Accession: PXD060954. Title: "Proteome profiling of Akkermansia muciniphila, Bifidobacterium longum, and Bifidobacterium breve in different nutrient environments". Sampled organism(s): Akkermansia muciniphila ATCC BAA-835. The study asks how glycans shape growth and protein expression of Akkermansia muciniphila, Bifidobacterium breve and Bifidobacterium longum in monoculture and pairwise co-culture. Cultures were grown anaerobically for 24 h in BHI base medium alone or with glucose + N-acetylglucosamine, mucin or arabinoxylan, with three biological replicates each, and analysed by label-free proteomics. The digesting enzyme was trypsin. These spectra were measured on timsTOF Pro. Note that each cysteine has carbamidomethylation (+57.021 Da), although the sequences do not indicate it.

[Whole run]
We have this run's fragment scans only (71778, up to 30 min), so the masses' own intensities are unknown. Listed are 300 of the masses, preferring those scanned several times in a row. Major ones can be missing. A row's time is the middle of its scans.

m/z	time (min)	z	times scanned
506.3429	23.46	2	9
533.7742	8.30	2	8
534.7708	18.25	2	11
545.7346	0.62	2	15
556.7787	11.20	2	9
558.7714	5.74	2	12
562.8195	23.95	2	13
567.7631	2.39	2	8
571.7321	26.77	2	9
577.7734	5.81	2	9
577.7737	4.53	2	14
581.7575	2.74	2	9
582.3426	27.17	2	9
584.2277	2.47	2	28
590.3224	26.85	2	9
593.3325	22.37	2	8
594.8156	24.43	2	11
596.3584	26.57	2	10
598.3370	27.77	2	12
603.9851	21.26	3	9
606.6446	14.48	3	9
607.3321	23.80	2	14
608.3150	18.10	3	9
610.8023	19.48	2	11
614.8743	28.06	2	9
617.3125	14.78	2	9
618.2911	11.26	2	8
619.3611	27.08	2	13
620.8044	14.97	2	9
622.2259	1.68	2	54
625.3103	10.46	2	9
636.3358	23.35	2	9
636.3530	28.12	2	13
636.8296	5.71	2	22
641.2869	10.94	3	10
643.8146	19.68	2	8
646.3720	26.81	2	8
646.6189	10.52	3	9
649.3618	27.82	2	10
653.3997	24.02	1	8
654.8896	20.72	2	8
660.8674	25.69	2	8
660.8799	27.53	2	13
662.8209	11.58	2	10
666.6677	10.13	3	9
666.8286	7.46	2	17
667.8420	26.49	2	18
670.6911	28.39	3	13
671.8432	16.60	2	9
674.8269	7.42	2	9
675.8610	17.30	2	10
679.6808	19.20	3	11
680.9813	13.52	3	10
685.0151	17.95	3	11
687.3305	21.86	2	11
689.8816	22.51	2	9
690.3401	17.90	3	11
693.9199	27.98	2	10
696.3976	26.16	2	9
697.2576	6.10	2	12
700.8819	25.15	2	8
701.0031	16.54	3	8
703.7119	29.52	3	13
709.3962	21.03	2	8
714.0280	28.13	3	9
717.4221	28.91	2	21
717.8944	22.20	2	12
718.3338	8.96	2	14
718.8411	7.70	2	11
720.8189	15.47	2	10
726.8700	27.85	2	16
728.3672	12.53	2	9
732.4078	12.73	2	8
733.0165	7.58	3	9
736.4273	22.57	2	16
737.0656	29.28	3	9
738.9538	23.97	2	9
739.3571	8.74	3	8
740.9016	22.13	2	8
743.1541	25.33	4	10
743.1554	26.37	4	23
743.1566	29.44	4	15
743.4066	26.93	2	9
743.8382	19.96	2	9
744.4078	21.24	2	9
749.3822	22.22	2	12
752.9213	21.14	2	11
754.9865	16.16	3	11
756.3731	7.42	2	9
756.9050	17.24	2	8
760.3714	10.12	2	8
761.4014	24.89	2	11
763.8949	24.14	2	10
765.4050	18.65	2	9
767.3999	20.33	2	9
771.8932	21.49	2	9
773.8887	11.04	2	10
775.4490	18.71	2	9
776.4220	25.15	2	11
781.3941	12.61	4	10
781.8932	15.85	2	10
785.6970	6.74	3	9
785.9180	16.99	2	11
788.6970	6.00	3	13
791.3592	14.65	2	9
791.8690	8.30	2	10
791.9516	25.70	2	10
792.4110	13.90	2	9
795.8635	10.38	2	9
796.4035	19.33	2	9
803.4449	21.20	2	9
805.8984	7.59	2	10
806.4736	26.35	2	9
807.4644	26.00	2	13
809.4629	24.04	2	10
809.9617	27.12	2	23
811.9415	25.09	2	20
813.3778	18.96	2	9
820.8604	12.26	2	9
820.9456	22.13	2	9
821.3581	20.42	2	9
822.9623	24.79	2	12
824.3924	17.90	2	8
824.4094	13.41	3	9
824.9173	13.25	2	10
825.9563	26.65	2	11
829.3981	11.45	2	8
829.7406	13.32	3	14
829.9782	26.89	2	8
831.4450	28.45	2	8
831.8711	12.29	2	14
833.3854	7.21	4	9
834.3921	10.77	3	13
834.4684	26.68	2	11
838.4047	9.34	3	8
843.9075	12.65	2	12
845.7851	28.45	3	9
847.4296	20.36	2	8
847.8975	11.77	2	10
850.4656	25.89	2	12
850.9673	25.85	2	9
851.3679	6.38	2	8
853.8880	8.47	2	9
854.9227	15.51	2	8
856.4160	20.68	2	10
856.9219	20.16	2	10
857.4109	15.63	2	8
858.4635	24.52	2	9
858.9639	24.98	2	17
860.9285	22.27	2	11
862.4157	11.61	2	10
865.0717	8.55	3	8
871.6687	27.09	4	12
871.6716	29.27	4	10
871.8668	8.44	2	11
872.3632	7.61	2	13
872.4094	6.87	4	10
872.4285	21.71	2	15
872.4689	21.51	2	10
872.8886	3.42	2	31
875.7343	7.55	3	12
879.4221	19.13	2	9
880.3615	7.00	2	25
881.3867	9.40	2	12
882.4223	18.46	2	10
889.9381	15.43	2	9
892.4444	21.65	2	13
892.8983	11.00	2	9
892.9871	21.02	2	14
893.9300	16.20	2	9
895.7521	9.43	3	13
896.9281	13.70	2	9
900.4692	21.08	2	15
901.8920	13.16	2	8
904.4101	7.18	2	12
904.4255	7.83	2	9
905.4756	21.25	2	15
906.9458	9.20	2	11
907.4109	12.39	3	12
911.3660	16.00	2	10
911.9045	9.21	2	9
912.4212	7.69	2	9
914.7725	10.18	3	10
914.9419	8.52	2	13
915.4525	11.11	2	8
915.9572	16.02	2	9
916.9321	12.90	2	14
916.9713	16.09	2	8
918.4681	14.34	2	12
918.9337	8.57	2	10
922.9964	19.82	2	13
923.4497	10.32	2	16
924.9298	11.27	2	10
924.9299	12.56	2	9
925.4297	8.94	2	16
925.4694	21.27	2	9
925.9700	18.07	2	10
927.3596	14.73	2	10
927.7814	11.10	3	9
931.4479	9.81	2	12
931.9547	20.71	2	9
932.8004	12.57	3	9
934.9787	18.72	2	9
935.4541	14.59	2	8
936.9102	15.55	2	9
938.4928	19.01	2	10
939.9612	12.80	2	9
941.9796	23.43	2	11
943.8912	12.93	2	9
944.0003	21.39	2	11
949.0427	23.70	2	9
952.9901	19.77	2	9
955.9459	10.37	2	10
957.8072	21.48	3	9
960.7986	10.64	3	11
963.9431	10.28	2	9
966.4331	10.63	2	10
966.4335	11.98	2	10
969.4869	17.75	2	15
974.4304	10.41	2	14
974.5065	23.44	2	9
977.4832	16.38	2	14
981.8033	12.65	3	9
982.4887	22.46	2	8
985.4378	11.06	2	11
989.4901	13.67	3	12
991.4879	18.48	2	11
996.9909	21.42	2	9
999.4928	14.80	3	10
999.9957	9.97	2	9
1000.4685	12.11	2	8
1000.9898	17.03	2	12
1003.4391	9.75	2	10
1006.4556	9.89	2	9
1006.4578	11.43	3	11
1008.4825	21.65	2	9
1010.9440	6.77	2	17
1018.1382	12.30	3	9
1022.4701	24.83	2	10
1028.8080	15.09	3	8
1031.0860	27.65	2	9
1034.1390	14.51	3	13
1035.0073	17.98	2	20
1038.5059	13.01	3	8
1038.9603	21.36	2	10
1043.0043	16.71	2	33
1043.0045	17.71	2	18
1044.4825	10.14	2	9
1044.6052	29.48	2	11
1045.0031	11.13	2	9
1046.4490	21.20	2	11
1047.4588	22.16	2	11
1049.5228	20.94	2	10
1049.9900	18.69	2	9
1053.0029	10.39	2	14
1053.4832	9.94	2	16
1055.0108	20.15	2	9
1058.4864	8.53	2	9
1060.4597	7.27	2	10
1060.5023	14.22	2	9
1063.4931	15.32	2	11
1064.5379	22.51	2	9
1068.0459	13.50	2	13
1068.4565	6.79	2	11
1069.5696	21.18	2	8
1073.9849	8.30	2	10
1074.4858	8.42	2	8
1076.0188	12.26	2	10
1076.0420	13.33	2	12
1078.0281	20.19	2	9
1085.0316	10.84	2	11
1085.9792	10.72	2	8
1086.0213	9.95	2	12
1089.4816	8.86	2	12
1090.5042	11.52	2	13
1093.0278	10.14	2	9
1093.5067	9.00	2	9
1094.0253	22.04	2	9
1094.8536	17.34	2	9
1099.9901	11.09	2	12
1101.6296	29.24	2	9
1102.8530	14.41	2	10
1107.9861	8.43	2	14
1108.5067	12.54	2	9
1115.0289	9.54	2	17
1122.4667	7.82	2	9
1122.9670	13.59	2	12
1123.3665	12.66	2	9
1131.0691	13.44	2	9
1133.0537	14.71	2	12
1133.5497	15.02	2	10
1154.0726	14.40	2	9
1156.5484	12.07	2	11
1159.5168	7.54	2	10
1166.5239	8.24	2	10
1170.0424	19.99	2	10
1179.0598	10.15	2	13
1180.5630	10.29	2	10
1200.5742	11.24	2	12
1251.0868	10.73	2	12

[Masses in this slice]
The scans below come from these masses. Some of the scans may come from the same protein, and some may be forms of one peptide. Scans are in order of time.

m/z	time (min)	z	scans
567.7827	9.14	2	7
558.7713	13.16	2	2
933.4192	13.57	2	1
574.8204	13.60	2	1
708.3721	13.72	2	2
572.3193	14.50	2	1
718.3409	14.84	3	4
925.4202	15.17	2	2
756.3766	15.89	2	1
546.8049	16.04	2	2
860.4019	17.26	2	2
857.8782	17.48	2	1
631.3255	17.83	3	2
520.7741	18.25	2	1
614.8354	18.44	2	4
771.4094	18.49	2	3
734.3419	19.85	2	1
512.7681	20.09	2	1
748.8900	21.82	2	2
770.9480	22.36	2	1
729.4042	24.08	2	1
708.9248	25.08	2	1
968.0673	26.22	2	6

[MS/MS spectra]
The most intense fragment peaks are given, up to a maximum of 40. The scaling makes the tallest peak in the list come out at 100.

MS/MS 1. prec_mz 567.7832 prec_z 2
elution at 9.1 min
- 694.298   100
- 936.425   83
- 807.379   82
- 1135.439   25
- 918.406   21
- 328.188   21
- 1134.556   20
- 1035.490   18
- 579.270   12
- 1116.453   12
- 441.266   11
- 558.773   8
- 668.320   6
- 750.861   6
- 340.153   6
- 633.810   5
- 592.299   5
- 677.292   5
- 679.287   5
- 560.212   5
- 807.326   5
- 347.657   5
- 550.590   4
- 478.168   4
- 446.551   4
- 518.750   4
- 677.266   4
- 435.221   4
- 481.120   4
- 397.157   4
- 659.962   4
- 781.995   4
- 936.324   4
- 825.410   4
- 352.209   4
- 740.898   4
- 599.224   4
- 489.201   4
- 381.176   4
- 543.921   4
Top hit: VVELN[Deamidated]GSNSSK
ID confidence: 99%
Could also be: none found
Protein: PA14 domain-containing protein (Amuc_1342, B2UKP3)
Annotation: 328.188: b3 | 347.657: y7^2+ | 435.221: y4 | 441.266: b4 | 558.773: precursor-H2O^2+ | 579.270: y6 | 677.266: y7-NH3 | 694.298: y7 | 807.379: y8 | 918.406: y9-H2O | 936.425: y9 | 1035.490: y10 | 1134.556: precursor

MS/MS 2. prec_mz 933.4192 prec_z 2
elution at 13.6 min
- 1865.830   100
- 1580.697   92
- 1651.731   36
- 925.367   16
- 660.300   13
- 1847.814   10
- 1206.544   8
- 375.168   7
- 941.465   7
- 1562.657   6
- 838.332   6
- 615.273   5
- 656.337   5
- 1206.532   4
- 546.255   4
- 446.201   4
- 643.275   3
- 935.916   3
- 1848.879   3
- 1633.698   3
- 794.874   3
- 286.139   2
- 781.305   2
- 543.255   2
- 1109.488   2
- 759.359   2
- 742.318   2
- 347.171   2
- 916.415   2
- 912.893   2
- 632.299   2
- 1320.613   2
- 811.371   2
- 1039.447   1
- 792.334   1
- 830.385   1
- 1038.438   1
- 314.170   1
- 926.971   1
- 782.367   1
Top hit: DVAPYNPALSGDETM[Oxidation]GGR
ID confidence: 99%
Could also be: none found
Protein: Outer membrane protein assembly factor BamA (Amuc_1053, B2UQZ4)
Annotation: 286.139: b3 | 375.168: PYN internal | 446.201: APYN internal | 543.255: PYNPA internal | 546.255: b5 | 632.299: a6 | 643.275: b6-NH3 | 656.337: PYNPAL internal | 660.300: b6 | 742.318: y14^2+ | 781.305: y7 | 811.371: b8-NH3 | 838.332: y8 | 925.367: y9 | 941.465: b9 | 1038.438: y10 | 1039.447: y10 isotope | 1109.488: y11 | 1206.544: y12 | 1580.697: y15 | 1651.731: y16 | 1865.830: precursor

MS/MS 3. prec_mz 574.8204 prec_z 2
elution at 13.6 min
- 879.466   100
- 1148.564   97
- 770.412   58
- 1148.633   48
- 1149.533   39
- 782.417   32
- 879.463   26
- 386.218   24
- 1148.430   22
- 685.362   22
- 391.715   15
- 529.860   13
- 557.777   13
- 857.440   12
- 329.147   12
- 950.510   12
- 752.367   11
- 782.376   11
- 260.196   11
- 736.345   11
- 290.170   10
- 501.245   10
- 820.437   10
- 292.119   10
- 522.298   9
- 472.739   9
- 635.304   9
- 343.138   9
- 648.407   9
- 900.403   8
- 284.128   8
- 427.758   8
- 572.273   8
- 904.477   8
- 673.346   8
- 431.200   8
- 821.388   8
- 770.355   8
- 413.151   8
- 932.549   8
Top hit: VVAPPIAPDGGR
ID confidence: 98%
Could also be: none found
Protein: Uncharacterized protein (Amuc_2075, B2UPB3)
Annotation: 391.715: y8^2+ | 501.245: y5 | 572.273: y6 | 648.407: b7 | 685.362: y7 | 782.417: y8 | 879.466: y9 | 950.510: y10

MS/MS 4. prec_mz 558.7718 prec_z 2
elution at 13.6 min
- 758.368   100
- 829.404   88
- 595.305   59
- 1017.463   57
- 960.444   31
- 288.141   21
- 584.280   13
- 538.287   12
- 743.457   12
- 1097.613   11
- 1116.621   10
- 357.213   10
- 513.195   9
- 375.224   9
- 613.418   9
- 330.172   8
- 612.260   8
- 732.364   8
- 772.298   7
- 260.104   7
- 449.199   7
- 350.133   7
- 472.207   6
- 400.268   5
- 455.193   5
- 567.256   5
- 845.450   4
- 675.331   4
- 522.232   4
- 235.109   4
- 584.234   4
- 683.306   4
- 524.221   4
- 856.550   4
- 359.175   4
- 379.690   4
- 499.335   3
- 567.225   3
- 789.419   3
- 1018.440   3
Top hit: VGMAYGYEVK
ID confidence: 99%
Could also be: none found
Protein: Biopolymer transporter ExbD (Amuc_0286, B2UMS2)
Annotation: 235.109: AY internal | 260.104: GMA internal | 288.141: b3 | 350.133: GYE internal | 357.213: y3-H2O | 359.175: b4 | 375.224: y3 | 379.690: y6^2+ | 449.199: GYEV internal | 455.193: AYGY internal | 472.207: y8-NH3^2+ | 513.195: YGYE internal | 522.232: b5 | 538.287: y4 | 595.305: y5 | 758.368: y6 | 829.404: y7 | 960.444: y8 | 1017.463: y9

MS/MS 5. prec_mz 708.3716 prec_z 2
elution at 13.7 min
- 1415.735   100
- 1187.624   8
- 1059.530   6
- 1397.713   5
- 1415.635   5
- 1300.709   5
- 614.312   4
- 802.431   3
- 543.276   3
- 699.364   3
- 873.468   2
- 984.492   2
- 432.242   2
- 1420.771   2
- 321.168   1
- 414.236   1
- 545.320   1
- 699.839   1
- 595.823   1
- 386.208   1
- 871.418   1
Top hit: DLKGEAGAELIGDK
ID confidence: 99%
Could also be: none found
Protein: PA14 domain-containing protein (Amuc_1342, B2UKP3)
Annotation: 414.236: b4 | 432.242: y4 | 543.276: b5 | 545.320: y5 | 614.312: b6 | 699.364: precursor-H2O^2+ | 802.431: y8 | 871.418: b9 | 873.468: y9 | 984.492: b10 | 1059.530: y11 | 1187.624: y12 | 1300.709: y13 | 1415.735: precursor

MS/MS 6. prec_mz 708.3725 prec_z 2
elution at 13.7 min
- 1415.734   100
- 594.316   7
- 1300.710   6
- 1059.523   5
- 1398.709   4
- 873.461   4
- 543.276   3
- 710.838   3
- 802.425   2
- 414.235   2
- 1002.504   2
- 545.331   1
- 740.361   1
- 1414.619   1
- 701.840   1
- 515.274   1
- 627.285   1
Same precursor as scan 5 and at about the same time. Shared peaks include that scan's b4, b5, y5, y8, y9, y11 and y13.
Top hit: DLKGEAGAELIGDK
ID confidence: 99%
Could also be: none found
Protein: PA14 domain-containing protein (Amuc_1342, B2UKP3)
Annotation: 414.235: b4 | 543.276: b5 | 545.331: y5 | 594.316: y12^2+ | 802.425: y8 | 873.461: y9 | 1002.504: y10 | 1059.523: y11 | 1300.710: y13 | 1415.734: precursor

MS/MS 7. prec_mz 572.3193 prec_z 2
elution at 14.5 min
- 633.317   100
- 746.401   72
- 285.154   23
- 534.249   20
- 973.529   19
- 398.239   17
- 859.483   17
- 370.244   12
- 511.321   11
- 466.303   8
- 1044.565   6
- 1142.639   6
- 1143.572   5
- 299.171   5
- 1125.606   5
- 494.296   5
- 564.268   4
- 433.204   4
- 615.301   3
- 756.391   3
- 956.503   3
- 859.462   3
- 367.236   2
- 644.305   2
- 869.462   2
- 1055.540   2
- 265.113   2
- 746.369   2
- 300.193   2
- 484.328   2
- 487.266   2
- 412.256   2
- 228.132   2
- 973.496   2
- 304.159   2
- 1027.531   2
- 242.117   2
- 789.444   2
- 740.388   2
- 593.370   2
Top hit: VANLIVTEER
ID confidence: 99%
Could also be: none found
Protein: Uncharacterized protein (Amuc_2075, B2UPB3)
Annotation: 228.132: NL internal | 285.154: b3 | 299.171: ANL internal | 304.159: y2 | 370.244: a4 | 398.239: b4 | 412.256: ANLI internal | 433.204: y3 | 487.266: y8^2+ | 494.296: b5-NH3 | 511.321: b5 | 534.249: y4 | 615.301: y5-H2O | 633.317: y5 | 746.401: y6 | 859.483: y7 | 956.503: y8-NH3 | 973.529: y8 | 1027.531: y9-NH3 | 1044.565: y9

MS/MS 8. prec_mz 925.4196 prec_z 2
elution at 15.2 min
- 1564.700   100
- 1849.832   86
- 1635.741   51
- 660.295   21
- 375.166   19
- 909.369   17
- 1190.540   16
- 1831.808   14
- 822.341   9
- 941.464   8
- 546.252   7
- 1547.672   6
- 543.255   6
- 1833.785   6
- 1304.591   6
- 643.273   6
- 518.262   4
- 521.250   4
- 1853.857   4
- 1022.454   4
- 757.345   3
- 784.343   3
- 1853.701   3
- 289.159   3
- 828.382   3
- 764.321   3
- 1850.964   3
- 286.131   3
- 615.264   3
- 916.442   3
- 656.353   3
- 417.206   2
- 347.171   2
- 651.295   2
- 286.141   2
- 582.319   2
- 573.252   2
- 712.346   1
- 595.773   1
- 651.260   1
Compared with scan 2, the neutral mass is about 16.00 Da lighter. The peaks in common include that scan's b3, b5, b6 and b9. Shifted by that mass: that scan's y8 to 822.341, y9 to 909.369, y10 to 1022.454, y12 to 1190.540, y15 to 1564.700.
Top hit: DVAPYNPALSGDETMGGR
ID confidence: 99%
Could also be: none found
Protein: Outer membrane protein assembly factor BamA (Amuc_1053, B2UQZ4)
Annotation: 286.141: b3 | 289.159: y3 | 375.166: PYN internal | 518.262: a5 | 521.250: y5 | 543.255: PYNPA internal | 546.252: b5 | 595.773: y12^2+ | 643.273: b6-NH3 | 660.295: b6 | 757.345: b7 | 822.341: y8 | 828.382: b8 | 909.369: y9 | 941.464: b9 | 1022.454: y10 | 1190.540: y12 | 1304.591: y13 | 1547.672: y15-NH3 | 1564.700: y15 | 1635.741: y16 | 1849.832: precursor

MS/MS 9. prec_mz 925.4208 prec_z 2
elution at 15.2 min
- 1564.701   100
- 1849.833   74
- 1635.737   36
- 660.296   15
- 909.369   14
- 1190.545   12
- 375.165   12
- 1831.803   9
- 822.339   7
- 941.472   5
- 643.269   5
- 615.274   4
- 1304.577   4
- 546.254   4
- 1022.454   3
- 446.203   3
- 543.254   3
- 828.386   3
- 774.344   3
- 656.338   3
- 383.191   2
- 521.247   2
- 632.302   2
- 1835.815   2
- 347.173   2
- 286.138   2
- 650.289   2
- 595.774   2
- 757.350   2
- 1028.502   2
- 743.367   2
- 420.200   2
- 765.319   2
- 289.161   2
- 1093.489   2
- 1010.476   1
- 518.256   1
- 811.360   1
Same precursor as scan 8 and at about the same time. Recurring here: scan 8's y8, y9, y10, y12, y12^2+, y13, y15 and y16.
Top hit: DVAPYNPALSGDETMGGR
ID confidence: 99%
Could also be: none found
Protein: Outer membrane protein assembly factor BamA (Amuc_1053, B2UQZ4)
Annotation: 286.138: b3 | 289.161: y3 | 375.165: PYN internal | 383.191: b4 | 420.200: y4 | 446.203: APYN internal | 518.256: a5 | 521.247: y5 | 543.254: PYNPA internal | 546.254: b5 | 595.774: y12^2+ | 632.302: a6 | 643.269: b6-NH3 | 650.289: y6 | 656.338: PYNPAL internal | 660.296: b6 | 757.350: b7 | 765.319: y7 | 774.344: y15-NH3^2+ | 811.360: b8-NH3 | 822.339: y8 | 828.386: b8 | 909.369: y9 | 941.472: b9 | 1022.454: y10 | 1028.502: b10 | 1093.489: y11 | 1190.545: y12 | 1304.577: y13 | 1564.701: y15 | 1635.737: y16 | 1849.833: precursor

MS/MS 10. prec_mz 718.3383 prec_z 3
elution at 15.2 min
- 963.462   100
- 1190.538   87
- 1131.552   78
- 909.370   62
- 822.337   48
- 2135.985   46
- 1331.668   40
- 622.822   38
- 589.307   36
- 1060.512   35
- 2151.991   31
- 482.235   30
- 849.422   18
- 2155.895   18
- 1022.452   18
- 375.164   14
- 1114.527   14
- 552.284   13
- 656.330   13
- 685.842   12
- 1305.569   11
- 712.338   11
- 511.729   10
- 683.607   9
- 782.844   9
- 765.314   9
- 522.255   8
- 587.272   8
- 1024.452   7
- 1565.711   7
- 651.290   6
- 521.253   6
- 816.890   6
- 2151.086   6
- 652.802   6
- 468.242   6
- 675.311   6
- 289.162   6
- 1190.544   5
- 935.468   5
Relative to scan 9, the neutral mass is about 303.17 Da heavier. The peaks in common include that scan's y3, y5, y7, y8, y9, y10 and y12. Shifted by that mass: that scan's b3 to 589.307 (b5 here), b5 to 849.422 (b7 here), b6 to 963.462 (b8 here), b7 to 1060.512 (b9 here), b8 to 1131.552 (b10 here).
Top hit: FRDVAPYNPALSGDETMGGR
ID confidence: 99%
Could also be: none found
Protein: Outer membrane protein assembly factor BamA (Amuc_1053, B2UQZ4)
Annotation: 289.162: y3 | 375.164: PYN internal | 482.235: b8^2+ | 511.729: y10^2+ | 521.253: y5 | 522.255: b9-NH3^2+ | 589.307: b5 | 622.822: b11^2+ | 652.802: y13^2+ | 685.842: b13-H2O^2+ | 712.338: precursor-H2O^3+ | 765.314: y7 | 782.844: y15^2+ | 816.890: b15^2+ | 822.337: y8 | 849.422: b7 | 909.370: y9 | 935.468: a8 | 963.462: b8 | 1022.452: y10 | 1060.512: b9 | 1114.527: b10-NH3 | 1131.552: b10 | 1190.544: y12 | 1331.668: b12

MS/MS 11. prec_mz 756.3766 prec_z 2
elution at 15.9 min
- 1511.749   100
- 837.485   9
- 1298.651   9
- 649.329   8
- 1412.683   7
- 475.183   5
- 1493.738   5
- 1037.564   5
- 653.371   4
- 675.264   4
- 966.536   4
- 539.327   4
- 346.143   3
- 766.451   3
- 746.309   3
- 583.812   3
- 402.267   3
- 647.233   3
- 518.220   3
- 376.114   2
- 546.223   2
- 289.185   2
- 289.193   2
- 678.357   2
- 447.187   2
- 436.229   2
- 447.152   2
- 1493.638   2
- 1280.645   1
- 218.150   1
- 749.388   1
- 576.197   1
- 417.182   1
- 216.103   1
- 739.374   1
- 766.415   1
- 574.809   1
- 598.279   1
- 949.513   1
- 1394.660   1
Top hit: VDMEAEALNHLAAK
ID confidence: 99%
Could also be: none found
Protein: Replication-associated recombination protein A (Amuc_0027, B2UL85)
Annotation: 218.150: y2 | 289.185: y3 | 346.143: b3 | 376.114: DME internal | 402.267: y4 | 436.229: ALNH internal | 447.152: DMEA internal | 447.187: a4 | 475.183: b4 | 539.327: y5 | 546.223: b5 | 574.809: y11-H2O^2+ | 583.812: y11^2+ | 649.329: y12^2+ | 653.371: y6 | 675.264: b6 | 746.309: b7 | 766.451: y7 | 837.485: y8 | 949.513: y9-NH3 | 966.536: y9 | 1037.564: y10 | 1280.645: y12-NH3 | 1394.660: y13-H2O | 1412.683: y13 | 1511.749: precursor

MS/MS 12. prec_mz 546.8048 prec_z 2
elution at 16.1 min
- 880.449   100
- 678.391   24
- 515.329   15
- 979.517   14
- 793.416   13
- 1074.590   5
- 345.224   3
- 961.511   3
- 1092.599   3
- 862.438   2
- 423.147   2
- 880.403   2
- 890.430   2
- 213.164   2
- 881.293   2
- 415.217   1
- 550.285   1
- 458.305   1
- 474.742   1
Top hit: IVSDYGIGLR
ID confidence: 99%
Could also be: none found
Protein: Outer membrane protein assembly factor BamA (Amuc_1053, B2UQZ4)
Annotation: 345.224: y3 | 415.217: b4 | 423.147: SDYG internal | 458.305: y4 | 515.329: y5 | 678.391: y6 | 793.416: y7 | 862.438: y8-H2O | 880.449: y8 | 961.511: y9-H2O | 979.517: y9 | 1092.599: precursor

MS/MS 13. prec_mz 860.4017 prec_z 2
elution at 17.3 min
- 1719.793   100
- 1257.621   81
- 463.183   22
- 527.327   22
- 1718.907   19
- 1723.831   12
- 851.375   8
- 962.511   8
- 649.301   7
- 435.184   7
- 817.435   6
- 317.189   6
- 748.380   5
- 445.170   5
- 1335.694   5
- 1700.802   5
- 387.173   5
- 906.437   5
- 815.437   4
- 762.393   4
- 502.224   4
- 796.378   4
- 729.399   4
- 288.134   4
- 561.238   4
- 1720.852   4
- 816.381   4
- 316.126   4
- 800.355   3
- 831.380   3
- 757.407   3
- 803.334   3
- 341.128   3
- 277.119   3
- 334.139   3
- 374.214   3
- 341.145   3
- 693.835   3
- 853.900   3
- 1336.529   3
Top hit: EGFEPGADTSAMPLAAR
ID confidence: 90%
Could also be: none found
Protein: Replication-associated recombination protein A (Amuc_0027, B2UL85)
Annotation: 316.126: b3-H2O | 317.189: y3 | 334.139: b3 | 341.145: PGAD internal | 435.184: a4 | 445.170: b4-H2O | 463.183: b4 | 527.327: y5 | 693.835: y14^2+ | 729.399: y7 | 803.334: b8 | 1257.621: y13 | 1719.793: precursor

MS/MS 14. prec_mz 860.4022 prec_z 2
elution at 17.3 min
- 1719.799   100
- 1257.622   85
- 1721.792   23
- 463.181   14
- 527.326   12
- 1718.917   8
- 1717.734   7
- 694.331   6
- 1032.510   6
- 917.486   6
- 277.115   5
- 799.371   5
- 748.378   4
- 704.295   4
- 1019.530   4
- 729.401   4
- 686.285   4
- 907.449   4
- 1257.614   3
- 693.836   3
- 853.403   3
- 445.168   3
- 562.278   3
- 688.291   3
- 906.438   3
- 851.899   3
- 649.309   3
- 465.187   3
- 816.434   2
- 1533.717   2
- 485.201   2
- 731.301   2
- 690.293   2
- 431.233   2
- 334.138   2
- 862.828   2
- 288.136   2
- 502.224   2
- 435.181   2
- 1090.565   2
Same precursor as scan 13 and at about the same time. Recurring here: that scan's b3, b4, y5, y7, y13 and y14^2+.
Top hit: EGFEPGADTSAMPLAAR
ID confidence: 99%
Could also be: none found
Protein: Replication-associated recombination protein A (Amuc_0027, B2UL85)
Annotation: 277.115: FE internal | 334.138: b3 | 445.168: b4-H2O | 463.181: b4 | 527.326: y5 | 688.291: b7 | 693.836: y14^2+ | 729.401: y7 | 816.434: y8 | 851.899: precursor-NH3^2+ | 917.486: y9 | 1032.510: y10 | 1257.622: y13 | 1533.717: y15 | 1719.799: precursor

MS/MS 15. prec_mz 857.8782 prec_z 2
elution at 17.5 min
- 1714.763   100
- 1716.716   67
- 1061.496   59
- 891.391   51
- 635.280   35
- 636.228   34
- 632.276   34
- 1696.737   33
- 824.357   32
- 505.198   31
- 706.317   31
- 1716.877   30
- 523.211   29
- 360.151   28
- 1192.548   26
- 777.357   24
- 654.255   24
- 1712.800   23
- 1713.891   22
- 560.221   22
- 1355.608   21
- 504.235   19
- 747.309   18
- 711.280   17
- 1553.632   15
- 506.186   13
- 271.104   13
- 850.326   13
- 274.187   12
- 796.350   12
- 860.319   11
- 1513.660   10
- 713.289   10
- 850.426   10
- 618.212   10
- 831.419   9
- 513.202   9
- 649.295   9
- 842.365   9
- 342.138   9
Top hit: SNSAYMGINAAMDDVR
ID confidence: 99%
Could also be: none found
Protein: Replication-associated recombination protein A (Amuc_0027, B2UL85)
Annotation: 271.104: b3-H2O | 274.187: y2 | 342.138: b4-H2O | 360.151: b4 | 504.235: y4 | 505.198: b5-H2O | 506.186: b5-NH3 | 523.211: b5 | 635.280: y5 | 654.255: b6 | 706.317: y6 | 711.280: b7 | 777.357: y7 | 824.357: b8 | 891.391: y8 | 1061.496: y10 | 1192.548: y11 | 1355.608: y12 | 1513.660: y14

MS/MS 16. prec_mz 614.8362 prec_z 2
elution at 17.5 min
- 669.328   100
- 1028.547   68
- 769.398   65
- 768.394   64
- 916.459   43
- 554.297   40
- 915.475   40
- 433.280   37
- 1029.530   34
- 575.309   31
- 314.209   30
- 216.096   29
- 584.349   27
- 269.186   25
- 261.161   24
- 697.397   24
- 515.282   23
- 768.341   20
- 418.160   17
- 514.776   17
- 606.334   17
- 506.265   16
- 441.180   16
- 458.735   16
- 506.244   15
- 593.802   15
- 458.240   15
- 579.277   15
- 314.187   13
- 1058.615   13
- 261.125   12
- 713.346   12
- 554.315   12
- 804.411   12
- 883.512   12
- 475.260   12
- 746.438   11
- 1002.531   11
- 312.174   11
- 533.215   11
Top hit: TVLFVDELHR
ID confidence: 99%
Could also be: none found
Protein: Replication-associated recombination protein A (Amuc_0027, B2UL85)
Annotation: 312.174: y2 | 314.209: b3 | 458.240: y7^2+ | 506.265: y8-NH3^2+ | 514.776: y8^2+ | 554.297: y4 | 606.334: precursor-NH3^2+ | 669.328: y5 | 768.394: y6 | 804.411: b7 | 915.475: y7 | 1028.547: y8

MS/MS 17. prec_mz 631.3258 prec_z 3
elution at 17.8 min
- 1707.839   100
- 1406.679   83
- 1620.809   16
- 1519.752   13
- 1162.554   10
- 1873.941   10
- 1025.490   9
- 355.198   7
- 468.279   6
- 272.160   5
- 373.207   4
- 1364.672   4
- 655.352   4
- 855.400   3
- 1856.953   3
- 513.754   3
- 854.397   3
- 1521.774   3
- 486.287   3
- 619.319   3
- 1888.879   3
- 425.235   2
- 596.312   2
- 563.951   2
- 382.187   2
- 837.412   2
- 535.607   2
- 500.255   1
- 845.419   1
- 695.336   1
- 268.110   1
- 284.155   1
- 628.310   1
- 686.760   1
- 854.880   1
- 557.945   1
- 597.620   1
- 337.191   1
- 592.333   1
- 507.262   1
Top hit: AISTIPFHPLDAENNPR
ID confidence: 99%
Could also be: none found
Protein: PA14 domain-containing protein (Amuc_1342, B2UKP3)
Annotation: 272.160: b3 | 355.198: b4-H2O | 373.207: b4 | 382.187: PFH internal | 425.235: b8-H2O^2+ | 468.279: b5-H2O | 486.287: b5 | 500.255: y4 | 695.336: y12-NH3^2+ | 845.419: y15-H2O^2+ | 1025.490: y9 | 1162.554: y10 | 1406.679: y12 | 1519.752: y13 | 1620.809: b15 | 1707.839: y15

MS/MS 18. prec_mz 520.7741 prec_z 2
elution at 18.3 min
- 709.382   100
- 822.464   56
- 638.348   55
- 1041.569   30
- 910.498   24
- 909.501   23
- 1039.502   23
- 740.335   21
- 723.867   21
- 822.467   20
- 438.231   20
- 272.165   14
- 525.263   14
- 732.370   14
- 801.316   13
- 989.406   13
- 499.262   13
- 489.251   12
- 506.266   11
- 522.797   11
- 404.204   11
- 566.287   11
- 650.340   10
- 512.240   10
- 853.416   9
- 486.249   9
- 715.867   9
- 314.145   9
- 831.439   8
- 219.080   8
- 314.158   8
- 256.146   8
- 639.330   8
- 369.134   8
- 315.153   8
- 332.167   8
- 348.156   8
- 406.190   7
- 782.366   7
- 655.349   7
Top hit: MSIALSSFGK
ID confidence: 99%
Could also be: none found
Protein: PA14 domain-containing protein (Amuc_1342, B2UKP3)
Annotation: 219.080: b2 | 314.158: b3-H2O | 332.167: b3 | 438.231: y4 | 525.263: y5 | 638.348: y6 | 709.382: y7 | 822.467: y8 | 909.501: y9 | 910.498: y9 isotope

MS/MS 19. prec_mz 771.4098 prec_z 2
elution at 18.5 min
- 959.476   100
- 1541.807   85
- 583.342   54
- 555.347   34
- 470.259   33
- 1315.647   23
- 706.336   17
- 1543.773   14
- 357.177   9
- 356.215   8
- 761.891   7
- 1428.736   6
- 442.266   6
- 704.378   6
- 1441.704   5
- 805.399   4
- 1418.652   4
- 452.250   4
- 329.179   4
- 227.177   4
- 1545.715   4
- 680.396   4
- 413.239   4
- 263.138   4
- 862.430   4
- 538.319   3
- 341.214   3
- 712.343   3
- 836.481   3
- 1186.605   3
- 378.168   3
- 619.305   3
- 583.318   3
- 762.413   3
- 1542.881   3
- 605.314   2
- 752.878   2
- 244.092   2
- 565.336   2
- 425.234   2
Top hit: LIEGGLPGVSSELDR
ID confidence: 99%
Could also be: none found
Protein: Biopolymer transporter ExbD (Amuc_0286, B2UMS2)
Annotation: 227.177: b2 | 244.092: EGG internal | 356.215: b3 | 357.177: IEGG internal | 413.239: b4 | 442.266: a5 | 452.250: b5-H2O | 470.259: b5 | 555.347: a6 | 565.336: b6-H2O | 583.342: b6 | 619.305: y5 | 680.396: b7 | 706.336: y6 | 762.413: precursor-H2O^2+ | 805.399: y7 | 836.481: b9 | 862.430: y8 | 959.476: y9 | 1186.605: y12 | 1315.647: y13 | 1428.736: y14 | 1541.807: precursor

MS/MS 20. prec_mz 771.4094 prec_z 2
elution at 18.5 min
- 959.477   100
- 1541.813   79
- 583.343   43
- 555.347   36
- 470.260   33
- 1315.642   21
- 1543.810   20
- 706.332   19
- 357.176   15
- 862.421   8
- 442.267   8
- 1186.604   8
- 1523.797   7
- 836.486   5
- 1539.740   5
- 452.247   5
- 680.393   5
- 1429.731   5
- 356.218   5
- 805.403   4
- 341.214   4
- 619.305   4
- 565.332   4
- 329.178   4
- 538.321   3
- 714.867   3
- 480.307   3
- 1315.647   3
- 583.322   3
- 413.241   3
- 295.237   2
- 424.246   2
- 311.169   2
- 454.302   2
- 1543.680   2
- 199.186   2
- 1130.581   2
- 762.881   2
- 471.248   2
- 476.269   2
The same precursor as scan 19 and at about the same time. Shared peaks include scan 19's b9, y5, y6, y7, y8, y9, y12 and y13.
Top hit: LIEGGLPGVSSELDR
ID confidence: 99%
Could also be: none found
Protein: Biopolymer transporter ExbD (Amuc_0286, B2UMS2)
Annotation: 356.218: b3 | 357.176: IEGG internal | 413.241: b4 | 442.267: a5 | 452.247: b5-H2O | 470.260: b5 | 555.347: a6 | 565.332: b6-H2O | 583.343: b6 | 619.305: y5 | 680.393: b7 | 706.332: y6 | 714.867: y14^2+ | 805.403: y7 | 836.486: b9 | 862.421: y8 | 959.477: y9 | 1186.604: y12 | 1315.647: y13 | 1541.813: precursor

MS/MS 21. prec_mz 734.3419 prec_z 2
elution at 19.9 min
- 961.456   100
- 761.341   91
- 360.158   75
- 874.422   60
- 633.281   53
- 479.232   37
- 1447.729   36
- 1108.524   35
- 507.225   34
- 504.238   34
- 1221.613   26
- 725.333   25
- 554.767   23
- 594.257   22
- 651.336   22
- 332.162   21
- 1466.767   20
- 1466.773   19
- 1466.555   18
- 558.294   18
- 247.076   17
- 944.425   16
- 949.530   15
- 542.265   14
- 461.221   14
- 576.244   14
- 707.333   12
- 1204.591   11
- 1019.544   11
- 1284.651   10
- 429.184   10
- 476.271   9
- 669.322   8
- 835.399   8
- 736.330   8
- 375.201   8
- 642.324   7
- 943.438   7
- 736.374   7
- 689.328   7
Top hit: MDLFSLQEEEAR
ID confidence: 99%
Could also be: none found
Protein: Replication-associated recombination protein A (Amuc_0027, B2UL85)
Annotation: 247.076: b2 | 332.162: a3 | 360.158: b3 | 375.201: y3 | 479.232: a4 | 504.238: y4 | 507.225: b4 | 554.767: y9^2+ | 576.244: b5-H2O | 594.257: b5 | 633.281: y5 | 689.328: b6-H2O | 707.333: b6 | 725.333: precursor-H2O^2+ | 761.341: y6 | 835.399: b7 | 874.422: y7 | 943.438: y8-H2O | 944.425: y8-NH3 | 961.456: y8 | 1108.524: y9 | 1204.591: y10-NH3 | 1221.613: y10

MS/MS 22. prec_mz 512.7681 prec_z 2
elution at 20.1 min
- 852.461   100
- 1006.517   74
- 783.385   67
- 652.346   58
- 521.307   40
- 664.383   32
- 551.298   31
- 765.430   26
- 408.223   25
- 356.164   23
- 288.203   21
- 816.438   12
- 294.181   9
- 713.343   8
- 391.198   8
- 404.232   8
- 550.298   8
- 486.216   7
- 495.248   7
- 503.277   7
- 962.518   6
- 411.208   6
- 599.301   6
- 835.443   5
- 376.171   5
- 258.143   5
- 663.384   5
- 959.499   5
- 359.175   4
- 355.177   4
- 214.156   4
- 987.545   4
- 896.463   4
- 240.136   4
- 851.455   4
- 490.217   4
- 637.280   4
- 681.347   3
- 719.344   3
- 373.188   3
Top hit: QIMMLNFK
ID confidence: 99%
Could also be: none found
Protein: ATP synthase epsilon chain (atpC, B2UNX3)
Annotation: 214.156: a2 | 294.181: y2 | 355.177: b3-H2O | 356.164: b3-NH3 | 359.175: MLN internal | 373.188: b3 | 376.171: IMM internal | 391.198: y3-NH3 | 408.223: y3 | 486.216: b4-H2O | 490.217: MMLN internal | 521.307: y4 | 599.301: b5-H2O | 652.346: y5 | 713.343: b6-H2O | 783.385: y6 | 896.463: y7
Apparently also in the isolation window: AVSTLFDLR/2 at m/z 511.29, with 258.143: b3 | 288.203: y2 | 550.298: y4 | 663.384: y5 | 851.455: y7

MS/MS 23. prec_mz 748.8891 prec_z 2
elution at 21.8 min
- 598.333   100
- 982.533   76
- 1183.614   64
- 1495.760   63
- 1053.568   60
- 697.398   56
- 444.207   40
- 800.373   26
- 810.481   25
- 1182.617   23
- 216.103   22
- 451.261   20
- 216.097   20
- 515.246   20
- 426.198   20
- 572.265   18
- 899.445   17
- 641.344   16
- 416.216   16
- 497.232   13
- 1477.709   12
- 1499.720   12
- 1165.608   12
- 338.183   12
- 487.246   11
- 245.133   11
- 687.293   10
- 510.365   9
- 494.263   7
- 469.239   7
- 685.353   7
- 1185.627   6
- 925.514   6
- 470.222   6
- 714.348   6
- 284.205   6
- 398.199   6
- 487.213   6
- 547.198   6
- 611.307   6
Top hit: SGAVEAGDLVFLYR
ID confidence: 99%
Could also be: none found
Protein: Uncharacterized protein (Amuc_2075, B2UPB3)
Annotation: 216.097: b3 | 338.183: y2 | 416.216: a5 | 426.198: b5-H2O | 444.207: b5 | 451.261: y3 | 497.232: b6-H2O | 515.246: b6 | 572.265: b7 | 598.333: y4 | 641.344: y11^2+ | 687.293: b8 | 697.398: y5 | 800.373: b9 | 810.481: y6 | 899.445: b10 | 925.514: y7 | 982.533: y8 | 1053.568: y9 | 1182.617: y10

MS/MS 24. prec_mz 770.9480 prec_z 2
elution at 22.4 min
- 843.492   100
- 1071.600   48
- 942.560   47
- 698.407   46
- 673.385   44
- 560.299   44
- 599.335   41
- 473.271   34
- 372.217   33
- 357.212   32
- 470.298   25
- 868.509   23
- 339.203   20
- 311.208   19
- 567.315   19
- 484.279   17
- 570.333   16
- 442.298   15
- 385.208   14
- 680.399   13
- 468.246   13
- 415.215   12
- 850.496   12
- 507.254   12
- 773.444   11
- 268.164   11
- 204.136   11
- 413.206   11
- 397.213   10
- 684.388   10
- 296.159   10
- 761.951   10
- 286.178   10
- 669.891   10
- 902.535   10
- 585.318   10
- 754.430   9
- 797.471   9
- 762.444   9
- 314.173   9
Top hit: ALTALEVAVLSTPAGK
ID confidence: 99%
Could also be: none found
Protein: Replication-associated recombination protein A (Amuc_0027, B2UL85)
Annotation: 204.136: y2 | 268.164: b3-H2O | 286.178: b3 | 296.159: ALE-H2O internal | 314.173: ALE internal | 339.203: b4-H2O | 357.212: b4 | 415.215: TALE internal | 442.298: a5 | 470.298: b5 | 473.271: y5 | 560.299: y6 | 599.335: b6 | 669.891: y14-H2O^2+ | 673.385: y7 | 680.399: b7-H2O | 698.407: b7 | 761.951: precursor-H2O^2+ | 762.444: precursor-NH3^2+ | 843.492: y9 | 850.496: b9-H2O | 868.509: b9 | 942.560: y10 | 1071.600: y11

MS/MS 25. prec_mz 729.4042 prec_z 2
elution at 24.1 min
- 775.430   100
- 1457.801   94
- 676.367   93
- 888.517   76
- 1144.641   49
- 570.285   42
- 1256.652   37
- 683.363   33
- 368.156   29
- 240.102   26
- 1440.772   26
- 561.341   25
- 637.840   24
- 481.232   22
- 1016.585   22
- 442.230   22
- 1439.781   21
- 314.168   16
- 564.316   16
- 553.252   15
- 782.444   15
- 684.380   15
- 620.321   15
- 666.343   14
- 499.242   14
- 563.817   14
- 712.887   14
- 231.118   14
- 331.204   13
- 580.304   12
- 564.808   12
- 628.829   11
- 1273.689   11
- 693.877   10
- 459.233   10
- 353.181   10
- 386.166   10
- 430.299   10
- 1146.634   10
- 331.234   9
Top hit: ALEQQLVDMVLAK
ID confidence: 99%
Could also be: none found
Protein: Biopolymer transporter ExbD (Amuc_0286, B2UMS2)
Annotation: 314.168: b3 | 331.234: y3 | 368.156: EQQ-H2O internal | 386.166: EQQ internal | 430.299: y4 | 442.230: b4 | 553.252: b5-NH3 | 561.341: y5 | 563.817: y10-H2O^2+ | 564.316: y10-NH3^2+ | 570.285: b5 | 628.829: y11-NH3^2+ | 666.343: b6-NH3 | 676.367: y6 | 683.363: b6 | 693.877: y12^2+ | 775.430: y7 | 782.444: b7 | 888.517: y8 | 1016.585: y9 | 1144.641: y10 | 1256.652: y11-NH3 | 1273.689: y11 | 1457.801: precursor

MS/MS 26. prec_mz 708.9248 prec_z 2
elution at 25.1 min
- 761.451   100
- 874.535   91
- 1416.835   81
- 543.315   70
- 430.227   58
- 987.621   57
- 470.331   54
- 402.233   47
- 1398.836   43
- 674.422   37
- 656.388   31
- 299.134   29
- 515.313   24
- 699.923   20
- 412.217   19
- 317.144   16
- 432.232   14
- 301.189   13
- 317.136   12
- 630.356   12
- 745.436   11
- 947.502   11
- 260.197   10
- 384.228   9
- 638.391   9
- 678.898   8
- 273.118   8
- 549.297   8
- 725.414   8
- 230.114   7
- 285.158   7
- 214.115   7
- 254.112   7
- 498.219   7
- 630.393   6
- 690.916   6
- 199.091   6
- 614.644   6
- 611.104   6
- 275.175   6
Top hit: TGTGIILSGFPLIK
ID confidence: 99%
Could also be: none found
Protein: Transferase hexapeptide repeat containing protein (Amuc_0639, B2UPJ9)
Annotation: 260.197: y2 | 299.134: b4-H2O | 317.144: b4 | 402.233: a5 | 412.217: b5-H2O | 430.227: b5 | 470.331: y4 | 515.313: a6 | 543.315: b6 | 638.391: b7-H2O | 656.388: b7 | 674.422: y6 | 699.923: precursor-H2O^2+ | 725.414: b8-H2O | 761.451: y7 | 874.535: y8 | 947.502: b10 | 987.621: y9 | 1416.835: precursor

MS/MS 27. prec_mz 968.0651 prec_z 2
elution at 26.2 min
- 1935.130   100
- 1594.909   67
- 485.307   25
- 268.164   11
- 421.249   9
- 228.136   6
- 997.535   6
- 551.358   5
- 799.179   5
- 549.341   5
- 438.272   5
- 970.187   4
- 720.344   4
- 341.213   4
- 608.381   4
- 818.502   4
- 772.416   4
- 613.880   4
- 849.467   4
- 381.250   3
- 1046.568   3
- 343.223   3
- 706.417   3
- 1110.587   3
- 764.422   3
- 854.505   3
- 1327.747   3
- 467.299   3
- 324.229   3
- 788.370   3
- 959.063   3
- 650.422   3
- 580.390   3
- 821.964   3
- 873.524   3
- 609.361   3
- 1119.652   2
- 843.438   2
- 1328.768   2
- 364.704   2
Top hit: LNLPIGPLAVDYAIPIQK
ID confidence: 90%
Could also be: none found
Protein: Outer membrane protein assembly factor BamA (Amuc_1053, B2UQZ4)
Annotation: 228.136: b2 | 268.164: PIG internal | 324.229: LPI internal | 341.213: b3 | 381.250: LPIG internal | 421.249: b4-NH3 | 438.272: b4 | 467.299: y4-H2O | 485.307: y4 | 549.341: PIGPLA internal | 551.358: b5 | 608.381: b6 | 818.502: b8 | 854.505: y16^2+ | 959.063: precursor-H2O^2+ | 1046.568: y9 | 1327.747: y12 | 1594.909: y15 | 1935.130: precursor

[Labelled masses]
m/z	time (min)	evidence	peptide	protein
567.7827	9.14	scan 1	VVELN[Deamidated]GSNSSK	PA14 domain-containing protein (B2UKP3)
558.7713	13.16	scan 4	VGMAYGYEVK	Biopolymer transporter ExbD (B2UMS2)
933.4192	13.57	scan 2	DVAPYNPALSGDETM[Oxidation]GGR	Outer membrane protein assembly factor BamA (B2UQZ4)
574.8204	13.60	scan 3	VVAPPIAPDGGR	Uncharacterized protein (B2UPB3)
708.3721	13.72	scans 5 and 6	DLKGEAGAELIGDK	PA14 domain-containing protein (B2UKP3)
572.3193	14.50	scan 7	VANLIVTEER	Uncharacterized protein (B2UPB3)
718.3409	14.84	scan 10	FRDVAPYNPALSGDETMGGR	Outer membrane protein assembly factor BamA (B2UQZ4)
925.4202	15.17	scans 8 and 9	DVAPYNPALSGDETMGGR	Outer membrane protein assembly factor BamA (B2UQZ4)
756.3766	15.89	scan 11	VDMEAEALNHLAAK	Replication-associated recombination protein A (B2UL85)
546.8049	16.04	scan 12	IVSDYGIGLR	Outer membrane protein assembly factor BamA (B2UQZ4)
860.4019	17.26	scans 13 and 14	EGFEPGADTSAMPLAAR	Replication-associated recombination protein A (B2UL85)
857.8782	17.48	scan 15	SNSAYMGINAAMDDVR	Replication-associated recombination protein A (B2UL85)
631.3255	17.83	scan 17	AISTIPFHPLDAENNPR	PA14 domain-containing protein (B2UKP3)
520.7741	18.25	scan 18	MSIALSSFGK	PA14 domain-containing protein (B2UKP3)
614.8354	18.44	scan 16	TVLFVDELHR	Replication-associated recombination protein A (B2UL85)
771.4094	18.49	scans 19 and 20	LIEGGLPGVSSELDR	Biopolymer transporter ExbD (B2UMS2)
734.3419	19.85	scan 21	MDLFSLQEEEAR	Replication-associated recombination protein A (B2UL85)
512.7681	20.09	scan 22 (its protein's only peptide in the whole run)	QIMMLNFK	atpC (rests on one peptide)
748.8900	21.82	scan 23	SGAVEAGDLVFLYR	Uncharacterized protein (B2UPB3)
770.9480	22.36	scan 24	ALTALEVAVLSTPAGK	Replication-associated recombination protein A (B2UL85)
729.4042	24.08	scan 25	ALEQQLVDMVLAK	Biopolymer transporter ExbD (B2UMS2)
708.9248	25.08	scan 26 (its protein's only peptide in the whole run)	TGTGIILSGFPLIK	Transferase hexapeptide repeat containing protein (B2UPJ9) (rests on one peptide)
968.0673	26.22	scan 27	LNLPIGPLAVDYAIPIQK	Outer membrane protein assembly factor BamA (B2UQZ4)

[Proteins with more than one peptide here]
- Scans 1, 5, 6, 17 and 18: 4 peptides of PA14 domain-containing protein (Amuc_1342, B2UKP3). These scans cover residues 2-18, 73-83 and 202-225 of its 312 residues.
- Scans 2, 8, 9, 10, 12 and 27: 4 peptides of Outer membrane protein assembly factor BamA (Amuc_1053, B2UQZ4). These scans cover residues 703-722 and 762-789 of its 807 residues.
- Scans 3, 7 and 23: 3 peptides of Uncharacterized protein (Amuc_2075, B2UPB3). These scans cover residues 84-93, 105-118 and 147-158 of its 214 residues.
- Scans 4, 19, 20 and 25: 3 peptides of Biopolymer transporter ExbD (Amuc_0286, B2UMS2). These scans cover residues 38-47, 80-94 and 119-131 of its 143 residues.
- Scans 11, 13, 14, 15, 16, 21 and 24: 6 peptides of Replication-associated recombination protein A (Amuc_0027, B2UL85). These scans cover residues 1-29, 119-128, 201-214, 222-237 and 357-372 of its 459 residues.